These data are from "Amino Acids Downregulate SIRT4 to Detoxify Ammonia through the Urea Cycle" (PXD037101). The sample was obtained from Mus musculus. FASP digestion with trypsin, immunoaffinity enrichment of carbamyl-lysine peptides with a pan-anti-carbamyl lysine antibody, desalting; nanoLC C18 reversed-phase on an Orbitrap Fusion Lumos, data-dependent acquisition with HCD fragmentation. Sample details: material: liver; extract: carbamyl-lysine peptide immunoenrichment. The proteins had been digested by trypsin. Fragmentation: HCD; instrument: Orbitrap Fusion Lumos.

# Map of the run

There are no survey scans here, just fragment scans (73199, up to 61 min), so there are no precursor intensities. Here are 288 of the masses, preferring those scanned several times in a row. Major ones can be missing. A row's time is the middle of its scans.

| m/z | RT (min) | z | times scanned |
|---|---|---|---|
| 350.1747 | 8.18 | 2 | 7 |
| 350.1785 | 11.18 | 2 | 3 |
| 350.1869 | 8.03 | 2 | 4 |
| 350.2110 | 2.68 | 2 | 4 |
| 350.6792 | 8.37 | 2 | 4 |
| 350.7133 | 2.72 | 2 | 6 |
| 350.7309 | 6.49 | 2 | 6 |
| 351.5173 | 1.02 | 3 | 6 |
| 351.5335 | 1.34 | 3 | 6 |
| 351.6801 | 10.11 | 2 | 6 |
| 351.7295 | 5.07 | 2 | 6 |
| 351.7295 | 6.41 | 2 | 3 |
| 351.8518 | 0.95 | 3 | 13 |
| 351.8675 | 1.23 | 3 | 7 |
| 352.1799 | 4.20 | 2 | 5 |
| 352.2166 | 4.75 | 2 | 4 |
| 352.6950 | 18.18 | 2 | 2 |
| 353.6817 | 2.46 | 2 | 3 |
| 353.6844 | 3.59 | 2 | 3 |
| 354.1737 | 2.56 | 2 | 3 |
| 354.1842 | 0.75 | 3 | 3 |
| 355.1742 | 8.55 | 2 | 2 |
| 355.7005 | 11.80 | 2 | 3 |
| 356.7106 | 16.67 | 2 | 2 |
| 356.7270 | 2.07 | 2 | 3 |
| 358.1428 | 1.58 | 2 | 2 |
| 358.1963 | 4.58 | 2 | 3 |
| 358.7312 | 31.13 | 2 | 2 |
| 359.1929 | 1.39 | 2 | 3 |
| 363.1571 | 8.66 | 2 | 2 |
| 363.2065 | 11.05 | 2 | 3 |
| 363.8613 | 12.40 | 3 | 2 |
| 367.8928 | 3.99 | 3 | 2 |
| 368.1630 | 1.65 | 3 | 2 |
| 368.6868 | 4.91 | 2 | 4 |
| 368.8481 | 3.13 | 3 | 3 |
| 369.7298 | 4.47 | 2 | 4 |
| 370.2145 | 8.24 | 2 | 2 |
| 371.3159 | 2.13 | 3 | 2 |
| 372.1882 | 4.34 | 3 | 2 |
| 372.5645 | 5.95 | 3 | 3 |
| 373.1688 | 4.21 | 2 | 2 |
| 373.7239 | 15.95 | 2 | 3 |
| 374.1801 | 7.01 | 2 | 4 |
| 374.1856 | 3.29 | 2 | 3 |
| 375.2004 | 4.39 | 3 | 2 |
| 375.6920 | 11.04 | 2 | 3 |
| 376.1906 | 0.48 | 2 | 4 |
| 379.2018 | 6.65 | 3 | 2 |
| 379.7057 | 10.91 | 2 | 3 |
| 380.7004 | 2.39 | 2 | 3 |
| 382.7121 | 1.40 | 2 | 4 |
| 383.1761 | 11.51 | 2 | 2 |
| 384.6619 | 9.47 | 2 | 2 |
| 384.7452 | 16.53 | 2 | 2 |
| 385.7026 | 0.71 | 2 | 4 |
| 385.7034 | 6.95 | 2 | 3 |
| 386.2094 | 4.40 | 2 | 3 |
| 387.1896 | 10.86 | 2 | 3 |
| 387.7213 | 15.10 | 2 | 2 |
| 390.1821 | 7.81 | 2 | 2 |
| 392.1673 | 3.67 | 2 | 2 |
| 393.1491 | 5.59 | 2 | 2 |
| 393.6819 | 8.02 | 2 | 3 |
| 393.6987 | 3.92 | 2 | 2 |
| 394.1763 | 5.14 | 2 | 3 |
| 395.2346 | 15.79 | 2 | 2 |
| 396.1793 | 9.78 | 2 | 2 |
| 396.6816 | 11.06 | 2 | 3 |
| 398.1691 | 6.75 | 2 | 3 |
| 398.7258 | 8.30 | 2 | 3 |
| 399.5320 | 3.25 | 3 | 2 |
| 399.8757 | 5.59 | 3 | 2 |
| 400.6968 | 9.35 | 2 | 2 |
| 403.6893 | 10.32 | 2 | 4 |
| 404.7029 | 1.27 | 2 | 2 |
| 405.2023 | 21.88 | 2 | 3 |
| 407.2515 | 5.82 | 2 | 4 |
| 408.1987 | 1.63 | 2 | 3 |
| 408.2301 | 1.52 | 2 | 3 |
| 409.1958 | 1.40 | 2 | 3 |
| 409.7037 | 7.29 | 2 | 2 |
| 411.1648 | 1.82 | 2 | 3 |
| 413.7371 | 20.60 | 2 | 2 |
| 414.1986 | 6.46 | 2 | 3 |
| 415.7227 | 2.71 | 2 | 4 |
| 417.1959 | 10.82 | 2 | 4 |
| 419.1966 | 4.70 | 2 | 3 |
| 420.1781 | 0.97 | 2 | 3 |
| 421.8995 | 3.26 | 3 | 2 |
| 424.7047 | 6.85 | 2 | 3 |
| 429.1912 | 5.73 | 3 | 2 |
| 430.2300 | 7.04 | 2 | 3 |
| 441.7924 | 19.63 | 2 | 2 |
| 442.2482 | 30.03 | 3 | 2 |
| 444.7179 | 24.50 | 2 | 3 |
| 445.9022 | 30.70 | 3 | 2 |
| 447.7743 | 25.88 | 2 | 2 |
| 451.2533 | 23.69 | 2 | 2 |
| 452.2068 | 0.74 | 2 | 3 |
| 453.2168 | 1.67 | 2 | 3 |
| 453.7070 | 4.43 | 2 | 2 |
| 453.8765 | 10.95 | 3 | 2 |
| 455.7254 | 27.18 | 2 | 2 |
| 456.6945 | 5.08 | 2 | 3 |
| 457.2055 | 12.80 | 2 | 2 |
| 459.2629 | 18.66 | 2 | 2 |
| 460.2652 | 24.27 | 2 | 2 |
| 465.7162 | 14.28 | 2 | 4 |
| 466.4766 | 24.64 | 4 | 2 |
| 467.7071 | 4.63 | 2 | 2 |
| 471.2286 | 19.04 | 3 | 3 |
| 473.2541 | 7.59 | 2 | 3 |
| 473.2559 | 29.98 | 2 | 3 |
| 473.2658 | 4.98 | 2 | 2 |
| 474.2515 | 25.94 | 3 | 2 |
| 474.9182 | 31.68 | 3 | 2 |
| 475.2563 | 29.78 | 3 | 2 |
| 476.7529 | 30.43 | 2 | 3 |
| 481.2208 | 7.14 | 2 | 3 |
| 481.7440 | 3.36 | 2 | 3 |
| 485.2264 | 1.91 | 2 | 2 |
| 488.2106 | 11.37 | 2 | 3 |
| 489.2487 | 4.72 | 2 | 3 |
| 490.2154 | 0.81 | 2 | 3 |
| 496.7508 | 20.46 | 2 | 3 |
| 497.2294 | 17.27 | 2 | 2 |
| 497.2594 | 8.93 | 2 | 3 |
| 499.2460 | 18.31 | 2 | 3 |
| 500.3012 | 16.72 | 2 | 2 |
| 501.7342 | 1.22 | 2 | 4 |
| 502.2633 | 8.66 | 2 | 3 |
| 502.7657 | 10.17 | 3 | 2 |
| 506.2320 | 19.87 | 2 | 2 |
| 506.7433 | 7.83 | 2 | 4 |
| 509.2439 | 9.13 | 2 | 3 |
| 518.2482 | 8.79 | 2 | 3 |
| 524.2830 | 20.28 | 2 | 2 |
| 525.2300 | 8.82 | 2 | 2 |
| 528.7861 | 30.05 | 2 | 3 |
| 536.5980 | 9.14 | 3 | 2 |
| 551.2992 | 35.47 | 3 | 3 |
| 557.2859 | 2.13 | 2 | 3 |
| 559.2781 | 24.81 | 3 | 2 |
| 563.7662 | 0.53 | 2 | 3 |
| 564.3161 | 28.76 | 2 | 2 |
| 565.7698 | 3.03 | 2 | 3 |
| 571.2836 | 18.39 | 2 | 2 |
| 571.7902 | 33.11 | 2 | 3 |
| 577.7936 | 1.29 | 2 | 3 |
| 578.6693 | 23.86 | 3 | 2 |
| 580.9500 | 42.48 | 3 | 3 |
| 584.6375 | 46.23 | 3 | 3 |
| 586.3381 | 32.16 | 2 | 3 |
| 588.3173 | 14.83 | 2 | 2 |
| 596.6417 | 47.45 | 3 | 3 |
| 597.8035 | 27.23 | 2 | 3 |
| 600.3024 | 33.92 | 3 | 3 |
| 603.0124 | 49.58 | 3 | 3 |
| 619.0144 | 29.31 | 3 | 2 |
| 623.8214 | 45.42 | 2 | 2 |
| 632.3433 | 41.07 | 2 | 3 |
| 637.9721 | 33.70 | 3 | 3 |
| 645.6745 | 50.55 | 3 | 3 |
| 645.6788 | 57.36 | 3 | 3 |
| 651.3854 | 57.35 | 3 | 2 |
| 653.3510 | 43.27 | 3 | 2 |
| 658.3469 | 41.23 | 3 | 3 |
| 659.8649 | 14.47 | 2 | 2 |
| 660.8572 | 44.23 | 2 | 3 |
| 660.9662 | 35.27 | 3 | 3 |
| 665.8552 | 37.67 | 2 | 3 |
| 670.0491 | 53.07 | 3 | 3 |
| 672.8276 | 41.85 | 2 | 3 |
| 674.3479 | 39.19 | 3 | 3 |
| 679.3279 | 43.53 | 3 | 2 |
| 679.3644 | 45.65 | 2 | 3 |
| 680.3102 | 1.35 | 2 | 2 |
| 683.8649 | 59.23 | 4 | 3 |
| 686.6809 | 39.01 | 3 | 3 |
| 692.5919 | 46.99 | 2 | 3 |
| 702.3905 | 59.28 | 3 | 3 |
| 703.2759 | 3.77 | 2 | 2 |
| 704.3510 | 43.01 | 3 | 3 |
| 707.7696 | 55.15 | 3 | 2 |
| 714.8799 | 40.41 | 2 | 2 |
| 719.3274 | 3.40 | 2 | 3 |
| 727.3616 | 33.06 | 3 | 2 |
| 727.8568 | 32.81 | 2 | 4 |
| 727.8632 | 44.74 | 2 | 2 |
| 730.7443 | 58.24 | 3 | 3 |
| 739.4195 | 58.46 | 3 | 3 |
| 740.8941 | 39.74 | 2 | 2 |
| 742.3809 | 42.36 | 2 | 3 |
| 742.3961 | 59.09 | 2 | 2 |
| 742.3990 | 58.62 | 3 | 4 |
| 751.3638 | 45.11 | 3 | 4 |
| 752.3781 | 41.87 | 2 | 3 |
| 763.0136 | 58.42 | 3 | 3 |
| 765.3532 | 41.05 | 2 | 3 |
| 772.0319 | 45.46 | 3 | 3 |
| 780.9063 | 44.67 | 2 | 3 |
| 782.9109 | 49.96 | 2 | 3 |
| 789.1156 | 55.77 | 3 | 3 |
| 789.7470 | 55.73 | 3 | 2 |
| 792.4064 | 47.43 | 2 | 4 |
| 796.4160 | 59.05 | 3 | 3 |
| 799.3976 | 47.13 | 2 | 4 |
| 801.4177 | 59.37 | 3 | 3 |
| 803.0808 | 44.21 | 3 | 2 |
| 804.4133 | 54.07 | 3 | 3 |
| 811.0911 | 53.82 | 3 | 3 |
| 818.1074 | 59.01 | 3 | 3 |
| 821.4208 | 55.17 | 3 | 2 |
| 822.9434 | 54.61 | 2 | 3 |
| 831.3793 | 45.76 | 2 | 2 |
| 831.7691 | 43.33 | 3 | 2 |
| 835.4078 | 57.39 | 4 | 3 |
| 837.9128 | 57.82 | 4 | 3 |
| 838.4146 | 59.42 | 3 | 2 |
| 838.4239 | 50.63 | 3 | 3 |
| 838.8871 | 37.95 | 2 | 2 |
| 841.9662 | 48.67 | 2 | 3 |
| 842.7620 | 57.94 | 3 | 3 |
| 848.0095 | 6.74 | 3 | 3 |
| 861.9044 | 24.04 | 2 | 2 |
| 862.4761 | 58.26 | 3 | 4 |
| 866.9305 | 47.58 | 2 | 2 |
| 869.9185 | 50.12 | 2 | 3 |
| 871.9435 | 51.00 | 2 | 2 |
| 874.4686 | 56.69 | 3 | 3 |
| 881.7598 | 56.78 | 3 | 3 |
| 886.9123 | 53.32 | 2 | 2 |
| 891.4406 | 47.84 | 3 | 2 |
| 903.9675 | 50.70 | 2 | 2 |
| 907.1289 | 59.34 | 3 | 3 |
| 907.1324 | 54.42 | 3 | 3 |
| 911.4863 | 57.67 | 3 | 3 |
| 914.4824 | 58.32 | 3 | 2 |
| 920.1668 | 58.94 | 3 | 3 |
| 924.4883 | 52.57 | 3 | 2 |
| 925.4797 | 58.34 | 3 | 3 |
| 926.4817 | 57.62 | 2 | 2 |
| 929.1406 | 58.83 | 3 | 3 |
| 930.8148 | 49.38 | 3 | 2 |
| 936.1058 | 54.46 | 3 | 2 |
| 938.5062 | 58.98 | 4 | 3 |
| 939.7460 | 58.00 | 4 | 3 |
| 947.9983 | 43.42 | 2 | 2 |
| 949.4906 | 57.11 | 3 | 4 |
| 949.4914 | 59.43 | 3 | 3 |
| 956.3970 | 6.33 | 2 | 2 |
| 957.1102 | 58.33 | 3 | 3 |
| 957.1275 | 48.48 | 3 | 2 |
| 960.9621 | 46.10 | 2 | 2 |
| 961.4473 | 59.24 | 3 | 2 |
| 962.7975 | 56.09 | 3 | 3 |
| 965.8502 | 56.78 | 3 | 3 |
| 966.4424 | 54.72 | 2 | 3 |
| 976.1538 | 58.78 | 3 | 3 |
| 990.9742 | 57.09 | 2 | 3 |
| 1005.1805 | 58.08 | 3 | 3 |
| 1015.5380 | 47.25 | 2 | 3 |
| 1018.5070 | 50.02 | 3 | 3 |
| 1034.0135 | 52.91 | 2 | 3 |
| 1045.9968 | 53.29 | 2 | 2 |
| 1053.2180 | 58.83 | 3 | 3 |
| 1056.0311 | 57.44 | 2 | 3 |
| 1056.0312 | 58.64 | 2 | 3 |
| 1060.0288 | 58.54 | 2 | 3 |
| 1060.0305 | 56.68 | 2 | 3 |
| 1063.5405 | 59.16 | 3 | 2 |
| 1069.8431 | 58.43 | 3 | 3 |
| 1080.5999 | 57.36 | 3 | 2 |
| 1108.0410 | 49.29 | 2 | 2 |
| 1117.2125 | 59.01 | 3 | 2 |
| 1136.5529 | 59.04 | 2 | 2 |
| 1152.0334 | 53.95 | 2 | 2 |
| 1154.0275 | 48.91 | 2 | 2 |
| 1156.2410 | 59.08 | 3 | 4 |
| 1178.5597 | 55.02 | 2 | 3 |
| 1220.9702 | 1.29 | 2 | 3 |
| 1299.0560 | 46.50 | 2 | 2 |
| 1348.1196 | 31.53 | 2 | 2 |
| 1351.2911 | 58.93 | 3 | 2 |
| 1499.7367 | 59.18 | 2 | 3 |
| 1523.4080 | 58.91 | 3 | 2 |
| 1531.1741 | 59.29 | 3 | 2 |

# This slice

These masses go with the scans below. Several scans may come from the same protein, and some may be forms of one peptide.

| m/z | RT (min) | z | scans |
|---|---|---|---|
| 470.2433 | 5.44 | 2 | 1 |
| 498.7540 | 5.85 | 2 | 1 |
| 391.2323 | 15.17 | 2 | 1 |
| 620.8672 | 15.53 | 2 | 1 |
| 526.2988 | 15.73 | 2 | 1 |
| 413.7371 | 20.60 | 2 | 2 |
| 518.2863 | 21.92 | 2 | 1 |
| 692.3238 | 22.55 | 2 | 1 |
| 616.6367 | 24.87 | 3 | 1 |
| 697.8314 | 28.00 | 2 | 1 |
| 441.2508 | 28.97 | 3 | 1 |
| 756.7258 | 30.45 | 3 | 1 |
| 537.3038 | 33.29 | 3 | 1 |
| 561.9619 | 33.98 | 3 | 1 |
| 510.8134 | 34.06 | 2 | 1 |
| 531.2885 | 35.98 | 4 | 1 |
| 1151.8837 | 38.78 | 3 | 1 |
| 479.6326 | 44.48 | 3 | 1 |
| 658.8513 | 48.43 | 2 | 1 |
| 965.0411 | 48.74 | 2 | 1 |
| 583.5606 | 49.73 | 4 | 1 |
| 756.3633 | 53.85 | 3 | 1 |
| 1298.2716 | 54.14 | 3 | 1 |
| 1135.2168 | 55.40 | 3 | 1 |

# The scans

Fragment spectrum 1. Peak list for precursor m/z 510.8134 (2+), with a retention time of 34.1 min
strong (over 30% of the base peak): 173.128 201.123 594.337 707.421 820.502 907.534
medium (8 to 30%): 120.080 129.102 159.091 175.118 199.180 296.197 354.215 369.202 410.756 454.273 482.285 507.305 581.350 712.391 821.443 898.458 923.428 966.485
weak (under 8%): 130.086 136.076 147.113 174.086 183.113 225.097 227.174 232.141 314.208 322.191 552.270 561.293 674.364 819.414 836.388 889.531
Assignments:
mz,ion
594.337,y4
707.421,y5
907.534,y7
820.502,y6
173.128,a2
201.123,b2
296.197,b3-H2O
199.180,int. LL-CO
454.273,y7++
354.215,y5++
175.118,y1
507.305,y3
410.756,y6++
120.080,F immonium
227.174,int. LL
314.208,b3
322.191,y2
183.113,b2-H2O
889.531,y7-H2O
Shortlist:
- LSLLSK[+57.0215]FR - high
Protein: Trifunctional enzyme subunit beta, mitochondrial (Hadhb, Q99JY0) (or a close relative)

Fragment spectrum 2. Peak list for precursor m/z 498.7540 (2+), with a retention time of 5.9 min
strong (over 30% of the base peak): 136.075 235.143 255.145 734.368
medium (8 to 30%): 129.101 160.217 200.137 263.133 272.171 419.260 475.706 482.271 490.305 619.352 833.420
Assignments:
mz,ion
734.368,y6
235.143,a2
136.075,Y immonium
490.305,y4
619.352,y5
833.420,y7
419.260,y3
129.101,y1-H2O
Shortlist:
- YVDEASK[+57.0215]K - moderate
Protein: Small ribosomal subunit protein uS9 (Rps16, P14131), if the peptide is right

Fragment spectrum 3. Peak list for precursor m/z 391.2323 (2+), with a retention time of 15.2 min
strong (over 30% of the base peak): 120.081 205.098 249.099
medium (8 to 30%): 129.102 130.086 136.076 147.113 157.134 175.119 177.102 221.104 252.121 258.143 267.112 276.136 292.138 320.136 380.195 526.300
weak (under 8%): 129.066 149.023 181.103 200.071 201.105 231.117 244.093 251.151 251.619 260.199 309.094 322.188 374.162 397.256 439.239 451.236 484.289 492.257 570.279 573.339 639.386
Assignments:
mz,ion
129.102,y1-H2O
147.113,y1
130.086,y1-NH3
526.300,y4
397.256,y3
639.386,y5
260.199,y2
Shortlist:
- AAIEHIK - high
Protein: Apolipoprotein C-I (Apoc1, P34928)

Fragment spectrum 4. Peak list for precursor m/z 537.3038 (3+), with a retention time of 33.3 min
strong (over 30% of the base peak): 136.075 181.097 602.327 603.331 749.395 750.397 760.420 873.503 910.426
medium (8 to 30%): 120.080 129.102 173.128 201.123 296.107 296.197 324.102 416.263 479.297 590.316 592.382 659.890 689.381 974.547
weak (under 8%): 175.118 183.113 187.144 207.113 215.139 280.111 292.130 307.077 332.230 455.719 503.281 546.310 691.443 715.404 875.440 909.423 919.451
Assignments:
mz,ion
136.075,Y immonium
129.102,y1-H2O
592.382,y4
120.080,F immonium
659.890,y11++
479.297,y3
691.443,y5
715.404,y12-NH3++
292.130,b2
332.230,y2
919.451,b8
Shortlist:
- YQLDKDGVVLFK[+57.0215]K - low
Protein: Protein disulfide-isomerase (P4hb, P09103), if the peptide is right

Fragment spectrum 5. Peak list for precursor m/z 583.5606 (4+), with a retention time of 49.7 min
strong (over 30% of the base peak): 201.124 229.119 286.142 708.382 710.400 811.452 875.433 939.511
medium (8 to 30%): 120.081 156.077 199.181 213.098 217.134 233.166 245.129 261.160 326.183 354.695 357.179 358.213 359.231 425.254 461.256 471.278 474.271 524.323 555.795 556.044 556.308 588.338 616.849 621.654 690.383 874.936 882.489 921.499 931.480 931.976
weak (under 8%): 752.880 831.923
Assignments: nothing assigned
Shortlist: unidentified

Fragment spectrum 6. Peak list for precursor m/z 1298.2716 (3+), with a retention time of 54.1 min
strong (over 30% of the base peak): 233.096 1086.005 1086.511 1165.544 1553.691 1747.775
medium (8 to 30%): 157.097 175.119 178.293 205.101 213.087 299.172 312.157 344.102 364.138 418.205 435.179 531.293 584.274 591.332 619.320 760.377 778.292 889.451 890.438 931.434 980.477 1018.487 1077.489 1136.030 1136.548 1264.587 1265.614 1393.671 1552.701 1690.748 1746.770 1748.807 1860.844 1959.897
Assignments:
mz,ion
1086.511,y19++
233.096,b2
1747.775,y15
1165.544,y10
1553.691,y13
418.205,y4
205.101,a2
364.138,b3
1136.030,y20++
312.157,int. VPD
1018.487,y9
1393.671,y12
1690.748,y14
889.451,y8
299.172,int. NAL
435.179,b4
175.119,y1
1860.844,y16
213.087,int. PD
1077.489,y19-H2O++
619.320,int. PDVLGH
1264.587,y35+++
531.293,y5
980.477,y17++
1959.897,y17
Shortlist:
- TMMAC[+57.0215]GGSIQTSVNALVPDVLGHC[+57.0215]Q[+0.9840]VFEETQIGGER - moderate
Protein: T-complex protein 1 subunit eta (Cct7, P80313), if the peptide is right

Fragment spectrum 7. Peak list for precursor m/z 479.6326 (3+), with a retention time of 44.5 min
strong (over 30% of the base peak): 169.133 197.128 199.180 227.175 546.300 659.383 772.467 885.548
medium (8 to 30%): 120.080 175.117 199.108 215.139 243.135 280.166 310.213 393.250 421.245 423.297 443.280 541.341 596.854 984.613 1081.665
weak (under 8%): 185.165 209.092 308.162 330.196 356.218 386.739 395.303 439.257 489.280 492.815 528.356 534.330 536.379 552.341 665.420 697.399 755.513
Assignments:
mz,ion
659.383,y5
546.300,y4
199.180,a2
885.548,y7
772.467,y6
227.175,b2
197.128,int. PV
169.133,int. PV-CO
541.341,y9++
310.213,int. PVL
984.613,y8
423.297,int. PVLL
1081.665,y9
443.280,y7++
215.139,int. LE-CO
175.117,y1
596.854,y10-H2O++
243.135,int. LE
552.341,b5
330.196,y5++
489.280,y3
665.420,b6
439.257,int. LEPV
534.330,b5-H2O
386.739,y6++
536.379,int. PVLLL
492.815,y8++
356.218,b3
Shortlist:
- LLEPVLLLGK[+57.0215]ER - moderate
Protein: Small ribosomal subunit protein uS9 (Rps16, P14131), if the peptide is right

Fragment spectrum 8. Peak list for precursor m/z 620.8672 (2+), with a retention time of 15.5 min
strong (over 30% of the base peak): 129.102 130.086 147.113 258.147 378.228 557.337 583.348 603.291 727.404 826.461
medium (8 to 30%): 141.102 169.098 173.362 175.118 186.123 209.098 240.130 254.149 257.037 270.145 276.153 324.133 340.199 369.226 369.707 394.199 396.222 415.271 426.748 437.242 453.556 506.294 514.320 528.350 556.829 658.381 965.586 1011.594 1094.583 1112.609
Assignments:
mz,ion
129.102,y1-H2O
583.348,y5
727.404,y7
258.147,y2-H2O
826.461,y8
147.113,y1
130.086,y1-NH3
378.228,b7++
276.153,y2
506.294,y9++
658.381,b6
437.242,int. PPLE
426.748,b8++
1112.609,y10
965.586,b9
415.271,b3
556.829,y10++
1011.594,y9
369.707,b7-NH3++
Shortlist:
- KTK[+57.0215]VGSPPLEK - high
Protein: Trifunctional enzyme subunit beta, mitochondrial (Hadhb, Q99JY0)

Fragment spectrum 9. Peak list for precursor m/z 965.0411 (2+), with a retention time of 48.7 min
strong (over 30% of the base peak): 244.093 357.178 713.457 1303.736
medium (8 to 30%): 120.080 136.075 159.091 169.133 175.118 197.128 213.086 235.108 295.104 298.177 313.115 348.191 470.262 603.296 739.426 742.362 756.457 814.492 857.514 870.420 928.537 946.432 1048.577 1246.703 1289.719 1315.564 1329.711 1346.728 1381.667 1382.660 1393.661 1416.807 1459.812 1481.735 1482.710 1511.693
Assignments:
mz,ion
244.093,b2
357.178,b3
756.457,y6
1346.728,y12
470.262,b4
235.108,int. YA
1289.719,y11
136.075,Y immonium
1329.711,y12-NH3
739.426,y6-NH3
857.514,y7
1459.812,y13
928.537,y8
Shortlist:
- DQLLLGPTYATPK[+43.0058]VLEK - low
- DQLLLGPTYATPKVLEK[+43.0058] - very low
The site of the modification is ambiguous.
Protein: Trifunctional enzyme subunit beta, mitochondrial (Hadhb, Q99JY0)

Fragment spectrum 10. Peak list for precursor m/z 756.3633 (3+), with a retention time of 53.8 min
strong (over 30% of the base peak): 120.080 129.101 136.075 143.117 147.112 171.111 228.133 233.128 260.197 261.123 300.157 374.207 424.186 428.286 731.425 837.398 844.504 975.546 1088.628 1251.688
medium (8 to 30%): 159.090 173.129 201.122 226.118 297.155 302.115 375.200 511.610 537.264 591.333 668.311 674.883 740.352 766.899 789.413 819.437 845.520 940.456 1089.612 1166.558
Assignments: nothing assigned
Shortlist: unknown

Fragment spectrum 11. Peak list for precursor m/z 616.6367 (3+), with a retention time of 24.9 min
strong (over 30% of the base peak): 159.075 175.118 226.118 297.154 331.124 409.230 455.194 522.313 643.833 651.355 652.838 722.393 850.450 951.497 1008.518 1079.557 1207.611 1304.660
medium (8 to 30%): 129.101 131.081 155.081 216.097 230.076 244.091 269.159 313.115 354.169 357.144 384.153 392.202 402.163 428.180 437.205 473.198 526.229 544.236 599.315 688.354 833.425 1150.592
Assignments:
mz,ion
652.838,y13++
409.230,y3
1008.518,y9
722.393,y6
226.118,int. APG
1079.557,y10
850.450,y7
175.118,y1
522.313,y4
651.355,y5
1207.611,y12
1304.660,y13
643.833,y13-H2O++
331.124,b4
297.154,int. AAPG
951.497,y8
159.075,b2
384.153,b5-H2O
155.081,int. PG
526.229,b7-H2O
392.202,y3-NH3
1150.592,y11
544.236,b7
473.198,b6
131.081,a2
216.097,b3
402.163,b5
313.115,b4-H2O
833.425,y7-NH3
688.354,y14++
244.091,int. GDA
230.076,int. GGD
Shortlist:
- TGGDAAAPGAAGTQAELPHR - very high
Protein: Protein ERGIC-53 (Lman1, Q9D0F3)

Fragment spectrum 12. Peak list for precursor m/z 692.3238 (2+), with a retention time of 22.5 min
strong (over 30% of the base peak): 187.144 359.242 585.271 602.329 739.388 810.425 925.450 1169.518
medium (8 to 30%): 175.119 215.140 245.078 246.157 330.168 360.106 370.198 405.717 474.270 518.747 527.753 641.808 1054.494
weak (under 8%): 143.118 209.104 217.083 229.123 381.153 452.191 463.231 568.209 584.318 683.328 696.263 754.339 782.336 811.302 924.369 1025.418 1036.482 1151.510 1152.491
Assignments:
mz,ion
187.144,a2
1169.518,y10
739.388,y6
810.425,y7
602.329,y5
925.450,y8
359.242,y3
585.271,y10++
1054.494,y9
474.270,y4
215.140,b2
175.119,y1
370.198,y6++
330.168,b3
641.808,y11++
518.747,y9-H2O++
527.753,y9++
360.106,int. DED
246.157,y2
245.078,int. DE
405.717,y7++
463.231,y8++
1025.418,b9
1036.482,y9-H2O
1152.491,y10-NH3
683.328,p-H2O++
754.339,a7
1151.510,y10-H2O
381.153,int. HQD
209.104,int. AH
217.083,int. DE-CO
452.191,int. DAHQ
782.336,b7
584.318,y5-H2O
Shortlist:
- TLDEDAHQDIAR - high
Protein: Phenazine biosynthesis-like domain-containing protein 2 (Pbld2, Q9CXN7)

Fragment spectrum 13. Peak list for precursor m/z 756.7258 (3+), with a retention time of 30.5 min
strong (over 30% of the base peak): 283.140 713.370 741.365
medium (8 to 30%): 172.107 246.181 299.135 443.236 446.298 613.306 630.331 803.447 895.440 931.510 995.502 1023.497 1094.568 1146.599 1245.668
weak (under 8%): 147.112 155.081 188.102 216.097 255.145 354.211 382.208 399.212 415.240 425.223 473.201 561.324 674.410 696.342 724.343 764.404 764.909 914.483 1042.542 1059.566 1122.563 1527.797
Assignments:
mz,ion
741.365,b8
713.370,a8
283.140,int. GQP
443.236,b5
1146.599,y10
1023.497,b11
613.306,b7
895.440,b10
931.510,y8
1245.668,y11
299.135,int. P[+15.9949]GQ
246.181,y2
803.447,y7
995.502,a11
1094.568,a12
446.298,y4
674.410,y6
561.324,y5
415.240,a5
147.112,y1
382.208,int. PGQV
188.102,int. SQ-CO
1122.563,b12
914.483,y8-NH3
1059.566,y9
1042.542,y9-NH3
425.223,b5-H2O
155.081,int. PG
764.909,y14++ M+1
764.404,y14++
216.097,int. SQ
1527.797,y14
724.343,b8-NH3
473.201,int. SQQE
Shortlist:
- RGAGTP[+15.9949]GQPGQVSQQELDTVVK - moderate
Protein: Protein ERGIC-53 (Lman1, Q9D0F3), if the peptide is right

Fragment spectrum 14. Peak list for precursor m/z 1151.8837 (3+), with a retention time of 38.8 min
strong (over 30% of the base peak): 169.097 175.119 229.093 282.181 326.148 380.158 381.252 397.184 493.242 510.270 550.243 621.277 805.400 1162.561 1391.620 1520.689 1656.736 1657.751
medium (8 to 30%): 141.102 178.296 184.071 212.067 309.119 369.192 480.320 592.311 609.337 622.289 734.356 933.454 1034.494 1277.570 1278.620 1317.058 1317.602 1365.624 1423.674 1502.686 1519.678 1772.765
Assignments:
mz,ion
1162.561,y11
397.184,b4
282.181,int. PAI
229.093,b2
169.097,int. PA
380.158,b4-NH3
1657.751,y15 M+1
381.252,int. PAIV
510.270,b5
621.277,y5
550.243,y4
326.148,b3
493.242,b5-NH3
1656.736,y15
1391.620,y13
1520.689,y14 M+1
805.400,y7
175.119,y1
309.119,b3-NH3
609.337,b6
734.356,y6
1502.686,y14-NH3
592.311,b6-NH3
1277.570,y12
212.067,b2-NH3
480.320,int. PAIVV
1519.678,y14
1034.494,y9
933.454,y8
141.102,int. PA-CO
Shortlist:
- NNPAIVVIGNNGQINYDHQNDGATQALASC[+57.0215]QR picked at isotope +1 - very low
- NNPAIVVIGNN[+0.9840]GQINYDHQNDGATQALASC[+57.0215]QR - very low
- NNPAIVVIGNNGQINYDHQ[+0.9840]NDGATQALASC[+57.0215]QR - very low
- NNPAIVVIGNNGQINYDHQN[+0.9840]DGATQALASC[+57.0215]QR - very low
Protein: Protein ERGIC-53 (Lman1, Q9D0F3), if the peptide is right

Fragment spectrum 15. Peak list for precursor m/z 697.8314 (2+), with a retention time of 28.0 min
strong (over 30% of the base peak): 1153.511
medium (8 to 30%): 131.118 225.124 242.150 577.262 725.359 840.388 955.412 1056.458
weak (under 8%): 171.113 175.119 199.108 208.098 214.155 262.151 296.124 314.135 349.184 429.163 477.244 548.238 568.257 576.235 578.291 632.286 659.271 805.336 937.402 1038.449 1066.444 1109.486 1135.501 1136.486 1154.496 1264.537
Assignments:
mz,ion
1153.511,y10
1056.458,y9
955.412,y8
725.359,y6
840.388,y7
577.262,y10++
242.150,b2
225.124,b2-NH3
578.291,y5
1135.501,y10-H2O
171.113,int. PT-CO
429.163,int. PTDD
199.108,int. PT
632.286,y11-H2O++
1136.486,y10-NH3
349.184,y3
477.244,y4
1038.449,y9-H2O
175.119,y1
1264.537,y11-NH3
314.135,int. PTD
214.155,a2
576.235,int. PTDDF
568.257,y10-H2O++
262.151,y2
296.124,int. PTD-H2O
937.402,y8-H2O
Shortlist:
- LQPTDDFTQSSR - very high
Protein: Phenazine biosynthesis-like domain-containing protein 2 (Pbld2, Q9CXN7)

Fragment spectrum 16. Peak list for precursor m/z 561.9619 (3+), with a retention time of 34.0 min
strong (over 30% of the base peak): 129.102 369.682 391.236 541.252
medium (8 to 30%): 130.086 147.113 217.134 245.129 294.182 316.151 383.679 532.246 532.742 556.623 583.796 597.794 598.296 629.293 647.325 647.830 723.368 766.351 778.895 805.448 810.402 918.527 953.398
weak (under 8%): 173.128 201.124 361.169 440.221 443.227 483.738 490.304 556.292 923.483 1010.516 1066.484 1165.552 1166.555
Assignments:
mz,ion
391.236,y3
541.252,b10++
129.102,y1-H2O
383.679,b7++
147.113,y1
294.182,y2
598.296,b11++ M+1
805.448,y7
217.134,int. PF-CO
766.351,b7
597.794,b11++
532.742,b10-NH3++
629.293,b6
130.086,y1-NH3
245.129,int. PF
647.830,b12++ M+1
532.246,b10-H2O++
316.151,int. LSD
918.527,y8
647.325,b12++
556.623,p-NH3+++ M+1
490.304,y4
443.227,b4
201.124,int. LS
173.128,int. LS-CO
556.292,p-NH3+++
483.738,b9++
440.221,b8++
Shortlist:
- KAQDEGHLSDIVPFK - very high
Protein: Trifunctional enzyme subunit beta, mitochondrial (Hadhb, Q99JY0)

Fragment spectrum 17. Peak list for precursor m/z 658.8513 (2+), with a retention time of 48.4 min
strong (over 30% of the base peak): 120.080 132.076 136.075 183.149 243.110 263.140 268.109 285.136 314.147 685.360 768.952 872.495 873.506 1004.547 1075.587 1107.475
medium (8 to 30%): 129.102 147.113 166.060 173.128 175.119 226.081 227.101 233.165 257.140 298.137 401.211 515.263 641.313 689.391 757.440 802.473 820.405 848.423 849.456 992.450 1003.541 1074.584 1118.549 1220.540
Assignments:
mz,ion
243.110,b2
314.147,b3
872.495,y8
129.102,y1-H2O
226.081,b2-NH3
1003.541,y9
1074.584,y10
147.113,y1
Shortlist:
- NQAMALVEEALK - high
Protein: Interferon-induced protein with tetratricopeptide repeats 2 (Ifit2, Q64112)

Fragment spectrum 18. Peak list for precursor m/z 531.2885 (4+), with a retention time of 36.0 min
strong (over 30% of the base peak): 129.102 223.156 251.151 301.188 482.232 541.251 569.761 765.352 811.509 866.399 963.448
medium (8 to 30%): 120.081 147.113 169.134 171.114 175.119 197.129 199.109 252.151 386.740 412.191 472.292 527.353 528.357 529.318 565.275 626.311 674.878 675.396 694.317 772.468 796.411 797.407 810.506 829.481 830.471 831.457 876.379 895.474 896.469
Assignments:
mz,ion
482.232,b4-H2O
569.761,b10++
129.102,y1-H2O
301.188,y3
528.357,y5
472.292,int. VPFK
120.081,b2-H2O++
772.468,y7
412.191,b7++
147.113,y1
626.311,b11++
386.740,y7++
Shortlist:
- K[+57.0215]AQDEGHLSDIVPFKVPGK - very low
- KAQDEGH[+57.0215]LSDIVPFKVPGK - very low
The site of the modification is ambiguous.
Protein: Trifunctional enzyme subunit beta, mitochondrial (Hadhb, Q99JY0), if the peptide is right

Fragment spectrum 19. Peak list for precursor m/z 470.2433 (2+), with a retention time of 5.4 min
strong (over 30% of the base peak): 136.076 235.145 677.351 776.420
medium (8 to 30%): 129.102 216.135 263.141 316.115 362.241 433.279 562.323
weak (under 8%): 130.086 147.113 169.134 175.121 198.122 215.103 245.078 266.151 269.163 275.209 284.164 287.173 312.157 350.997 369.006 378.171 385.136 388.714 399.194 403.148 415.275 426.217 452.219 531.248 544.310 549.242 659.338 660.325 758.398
Assignments:
mz,ion
677.351,y6
136.076,Y immonium
235.145,a2
776.420,y7
129.102,y1-H2O
562.323,y5
216.135,int. SK
433.279,y4
263.141,b2
362.241,y3
316.115,int. DEA
275.209,y2
659.338,y6-H2O
245.078,int. DE
403.148,int. DEAS
147.113,y1
544.310,y5-H2O
660.325,y6-NH3
378.171,b3
215.103,int. VD
287.173,int. ASK
130.086,y1-NH3
388.714,y7++
269.163,int. ASK-H2O
Shortlist:
- YVDEASKK - very high
Protein: Small ribosomal subunit protein uS9 (Rps16, P14131)

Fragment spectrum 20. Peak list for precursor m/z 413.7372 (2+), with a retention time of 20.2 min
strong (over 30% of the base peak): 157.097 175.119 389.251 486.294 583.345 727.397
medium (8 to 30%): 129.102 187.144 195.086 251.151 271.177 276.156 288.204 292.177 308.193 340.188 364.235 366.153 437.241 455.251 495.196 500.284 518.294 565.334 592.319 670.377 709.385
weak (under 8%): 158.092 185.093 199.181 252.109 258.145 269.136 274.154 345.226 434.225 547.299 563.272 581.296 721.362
Against scan 8, this peptide measures about 414.26 Da lighter. The peaks in common include that scan's y2, y5 and y7.
Assignments:
mz,ion
583.345,y5
486.294,y4
727.397,y7
157.097,b2
437.241,int. PPLE
129.102,a2
670.377,y6
709.385,y7-H2O
292.177,y5++
565.334,y5-H2O
276.156,y2
340.188,int. PLE
258.145,y2-H2O
185.093,int. SP
Shortlist:
- VGSPPLEK - very high
Protein: Trifunctional enzyme subunit beta, mitochondrial (Hadhb, Q99JY0)
Likely also present: LIHGGNEETLR, 3+, precursor 413.55. Ions: y1 175.119, y2 288.204, b3 364.235, y3 389.251, y4 518.294, b6 592.319, b7 721.362

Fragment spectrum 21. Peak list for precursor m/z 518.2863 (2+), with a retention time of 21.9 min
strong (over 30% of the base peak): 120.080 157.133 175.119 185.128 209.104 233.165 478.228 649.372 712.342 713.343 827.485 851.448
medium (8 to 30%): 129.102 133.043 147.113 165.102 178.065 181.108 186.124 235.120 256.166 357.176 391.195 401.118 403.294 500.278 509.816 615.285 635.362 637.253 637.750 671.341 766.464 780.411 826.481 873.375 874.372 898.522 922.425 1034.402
Assignments:
mz,ion
157.133,a2
649.372,y5
851.448,y7
185.128,b2
780.411,y6
256.166,b3
129.102,y1-H2O
147.113,y1
Shortlist:
- ALAMGYK[+57.0215]PK - low
Protein: Trifunctional enzyme subunit beta, mitochondrial (Hadhb, Q99JY0), if the peptide is right

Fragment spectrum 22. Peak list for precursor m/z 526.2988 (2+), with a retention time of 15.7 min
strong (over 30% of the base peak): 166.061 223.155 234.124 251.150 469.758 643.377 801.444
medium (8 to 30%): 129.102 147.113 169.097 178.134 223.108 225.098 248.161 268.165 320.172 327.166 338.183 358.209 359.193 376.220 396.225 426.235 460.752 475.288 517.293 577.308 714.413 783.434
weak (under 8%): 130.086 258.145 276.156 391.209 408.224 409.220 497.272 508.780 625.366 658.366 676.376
Assignments:
mz,ion
251.150,b2
801.444,y8
643.377,y6
469.758,y9++
223.155,a2
460.752,y9-H2O++
714.413,y7
248.161,y2
376.220,y3
359.193,y3-NH3
396.225,int. PAVQ
338.183,b3
358.209,y3-H2O
147.113,y1
225.098,int. HS
475.288,y4
129.102,y1-H2O
320.172,b3-H2O
577.308,b6
268.165,int. PAV
327.166,int. SAPA
517.293,p-H2O++
783.434,y8-H2O
169.097,int. AP
391.209,b4-H2O
676.376,b7
409.220,b4
130.086,y1-NH3
658.366,b7-H2O
625.366,y6-H2O
497.272,int. PAVQT
Shortlist:
- LHSAPAVQTK - very high
Protein: Trifunctional enzyme subunit beta, mitochondrial (Hadhb, Q99JY0)

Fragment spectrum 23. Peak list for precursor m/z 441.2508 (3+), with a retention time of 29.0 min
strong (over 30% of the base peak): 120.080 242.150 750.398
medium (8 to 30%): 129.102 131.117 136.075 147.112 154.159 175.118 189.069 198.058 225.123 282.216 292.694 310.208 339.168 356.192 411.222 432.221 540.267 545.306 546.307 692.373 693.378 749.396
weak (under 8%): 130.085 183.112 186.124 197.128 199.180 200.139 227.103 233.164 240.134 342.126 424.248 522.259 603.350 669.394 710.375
Assignments:
mz,ion
129.102,y1-H2O
147.112,y1
540.267,y4
136.075,Y immonium
411.222,y3
692.373,y6-H2O
669.394,b6
710.375,y6
522.259,y4-H2O
130.085,y1-NH3
Shortlist:
- LAK[+57.0215]ELGLETYK - very low
- [+57.0215]-LAKELGLETYK - very low
The site of the modification is ambiguous.
Protein: Amine oxidase [flavin-containing] B (Maob, Q8BW75), if the peptide is right

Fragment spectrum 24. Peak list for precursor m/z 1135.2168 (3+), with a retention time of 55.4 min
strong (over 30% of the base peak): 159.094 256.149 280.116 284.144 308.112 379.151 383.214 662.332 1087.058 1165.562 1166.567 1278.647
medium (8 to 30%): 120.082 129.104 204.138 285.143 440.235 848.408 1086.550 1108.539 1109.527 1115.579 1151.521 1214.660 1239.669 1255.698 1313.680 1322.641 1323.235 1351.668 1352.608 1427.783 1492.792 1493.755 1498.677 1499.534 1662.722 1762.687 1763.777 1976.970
Assignments:
mz,ion
379.151,b3
280.116,a2
308.112,b2
1166.567,y10 M+1
1165.562,y10
662.332,y6
159.094,W immonium
1278.647,y11
383.214,int. PWV
1108.539,y9
129.104,y1-H2O
440.235,int. PWVG
204.138,y2
1086.550,y20++
848.408,y7
120.082,F immonium
1492.792,y13
Shortlist:
- C[+57.0215]FAPWVGVAEDPVTGSTHTLLGPYWSEELGK - high
Protein: Phenazine biosynthesis-like domain-containing protein 2 (Pbld2, Q9CXN7)

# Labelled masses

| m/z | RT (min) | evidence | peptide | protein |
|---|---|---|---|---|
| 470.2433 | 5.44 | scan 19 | YVDEASKK | Rps16 |
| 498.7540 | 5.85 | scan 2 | YVDEASK[+57.0215]K (uncertain) | Rps16, if the peptide is right |
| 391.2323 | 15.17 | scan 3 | AAIEHIK | Apoc1 |
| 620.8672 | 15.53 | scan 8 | KTK[+57.0215]VGSPPLEK | Hadhb |
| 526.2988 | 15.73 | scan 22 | LHSAPAVQTK | Hadhb |
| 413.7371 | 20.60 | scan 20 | VGSPPLEK | Hadhb |
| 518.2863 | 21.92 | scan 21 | ALAMGYK[+57.0215]PK (uncertain) | Hadhb, if the peptide is right |
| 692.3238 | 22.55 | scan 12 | TLDEDAHQDIAR | Pbld2 |
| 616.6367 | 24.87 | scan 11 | TGGDAAAPGAAGTQAELPHR | Lman1 |
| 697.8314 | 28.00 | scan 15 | LQPTDDFTQSSR | Pbld2 |
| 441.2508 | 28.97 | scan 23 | LAK[+57.0215]ELGLETYK (only a guess) | Maob, if the peptide is right |
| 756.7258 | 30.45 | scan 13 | RGAGTP[+15.9949]GQPGQVSQQELDTVVK (uncertain) | Lman1, if the peptide is right |
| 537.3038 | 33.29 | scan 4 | YQLDKDGVVLFK[+57.0215]K (only a guess) | P4hb, if the peptide is right |
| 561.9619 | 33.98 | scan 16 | KAQDEGHLSDIVPFK | Hadhb |
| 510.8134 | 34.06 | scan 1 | LSLLSK[+57.0215]FR | Hadhb (or a close relative) |
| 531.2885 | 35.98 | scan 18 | K[+57.0215]AQDEGHLSDIVPFKVPGK (only a guess) | Hadhb, if the peptide is right |
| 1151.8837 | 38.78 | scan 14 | NNPAIVVIGNNGQINYDHQNDGATQALASC[+57.0215]QR picked at isotope +1 (only a guess) | Lman1, if the peptide is right |
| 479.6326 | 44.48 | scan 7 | LLEPVLLLGK[+57.0215]ER (uncertain) | Rps16, if the peptide is right |
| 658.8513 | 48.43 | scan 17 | NQAMALVEEALK | Ifit2 |
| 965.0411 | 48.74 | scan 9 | DQLLLGPTYATPK[+43.0058]VLEK (site uncertain) | Hadhb |
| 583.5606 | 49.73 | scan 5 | unassigned | - |
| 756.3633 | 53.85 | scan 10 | unassigned | - |
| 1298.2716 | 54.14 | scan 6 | TMMAC[+57.0215]GGSIQTSVNALVPDVLGHC[+57.0215]Q[+0.9840]VFEETQIGGER (uncertain) | Cct7, if the peptide is right |
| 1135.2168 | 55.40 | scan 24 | C[+57.0215]FAPWVGVAEDPVTGSTHTLLGPYWSEELGK | Pbld2 |

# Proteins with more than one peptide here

- Scans 1, 8, 9, 16, 20 and 22: 6 peptides of Trifunctional enzyme subunit beta, mitochondrial (Hadhb, Q99JY0). These scans cover residues 33-42, 197-204, 255-269, 350-366 and 407-417 of its 475 residues. 1 of the peptides could also come from a close relative. Scans 18 and 21 may belong here too.
- Scans 12, 15 and 24: 3 peptides of Phenazine biosynthesis-like domain-containing protein 2 (Pbld2, Q9CXN7). These scans cover residues 29-40, 53-64 and 217-247 of its 288 residues.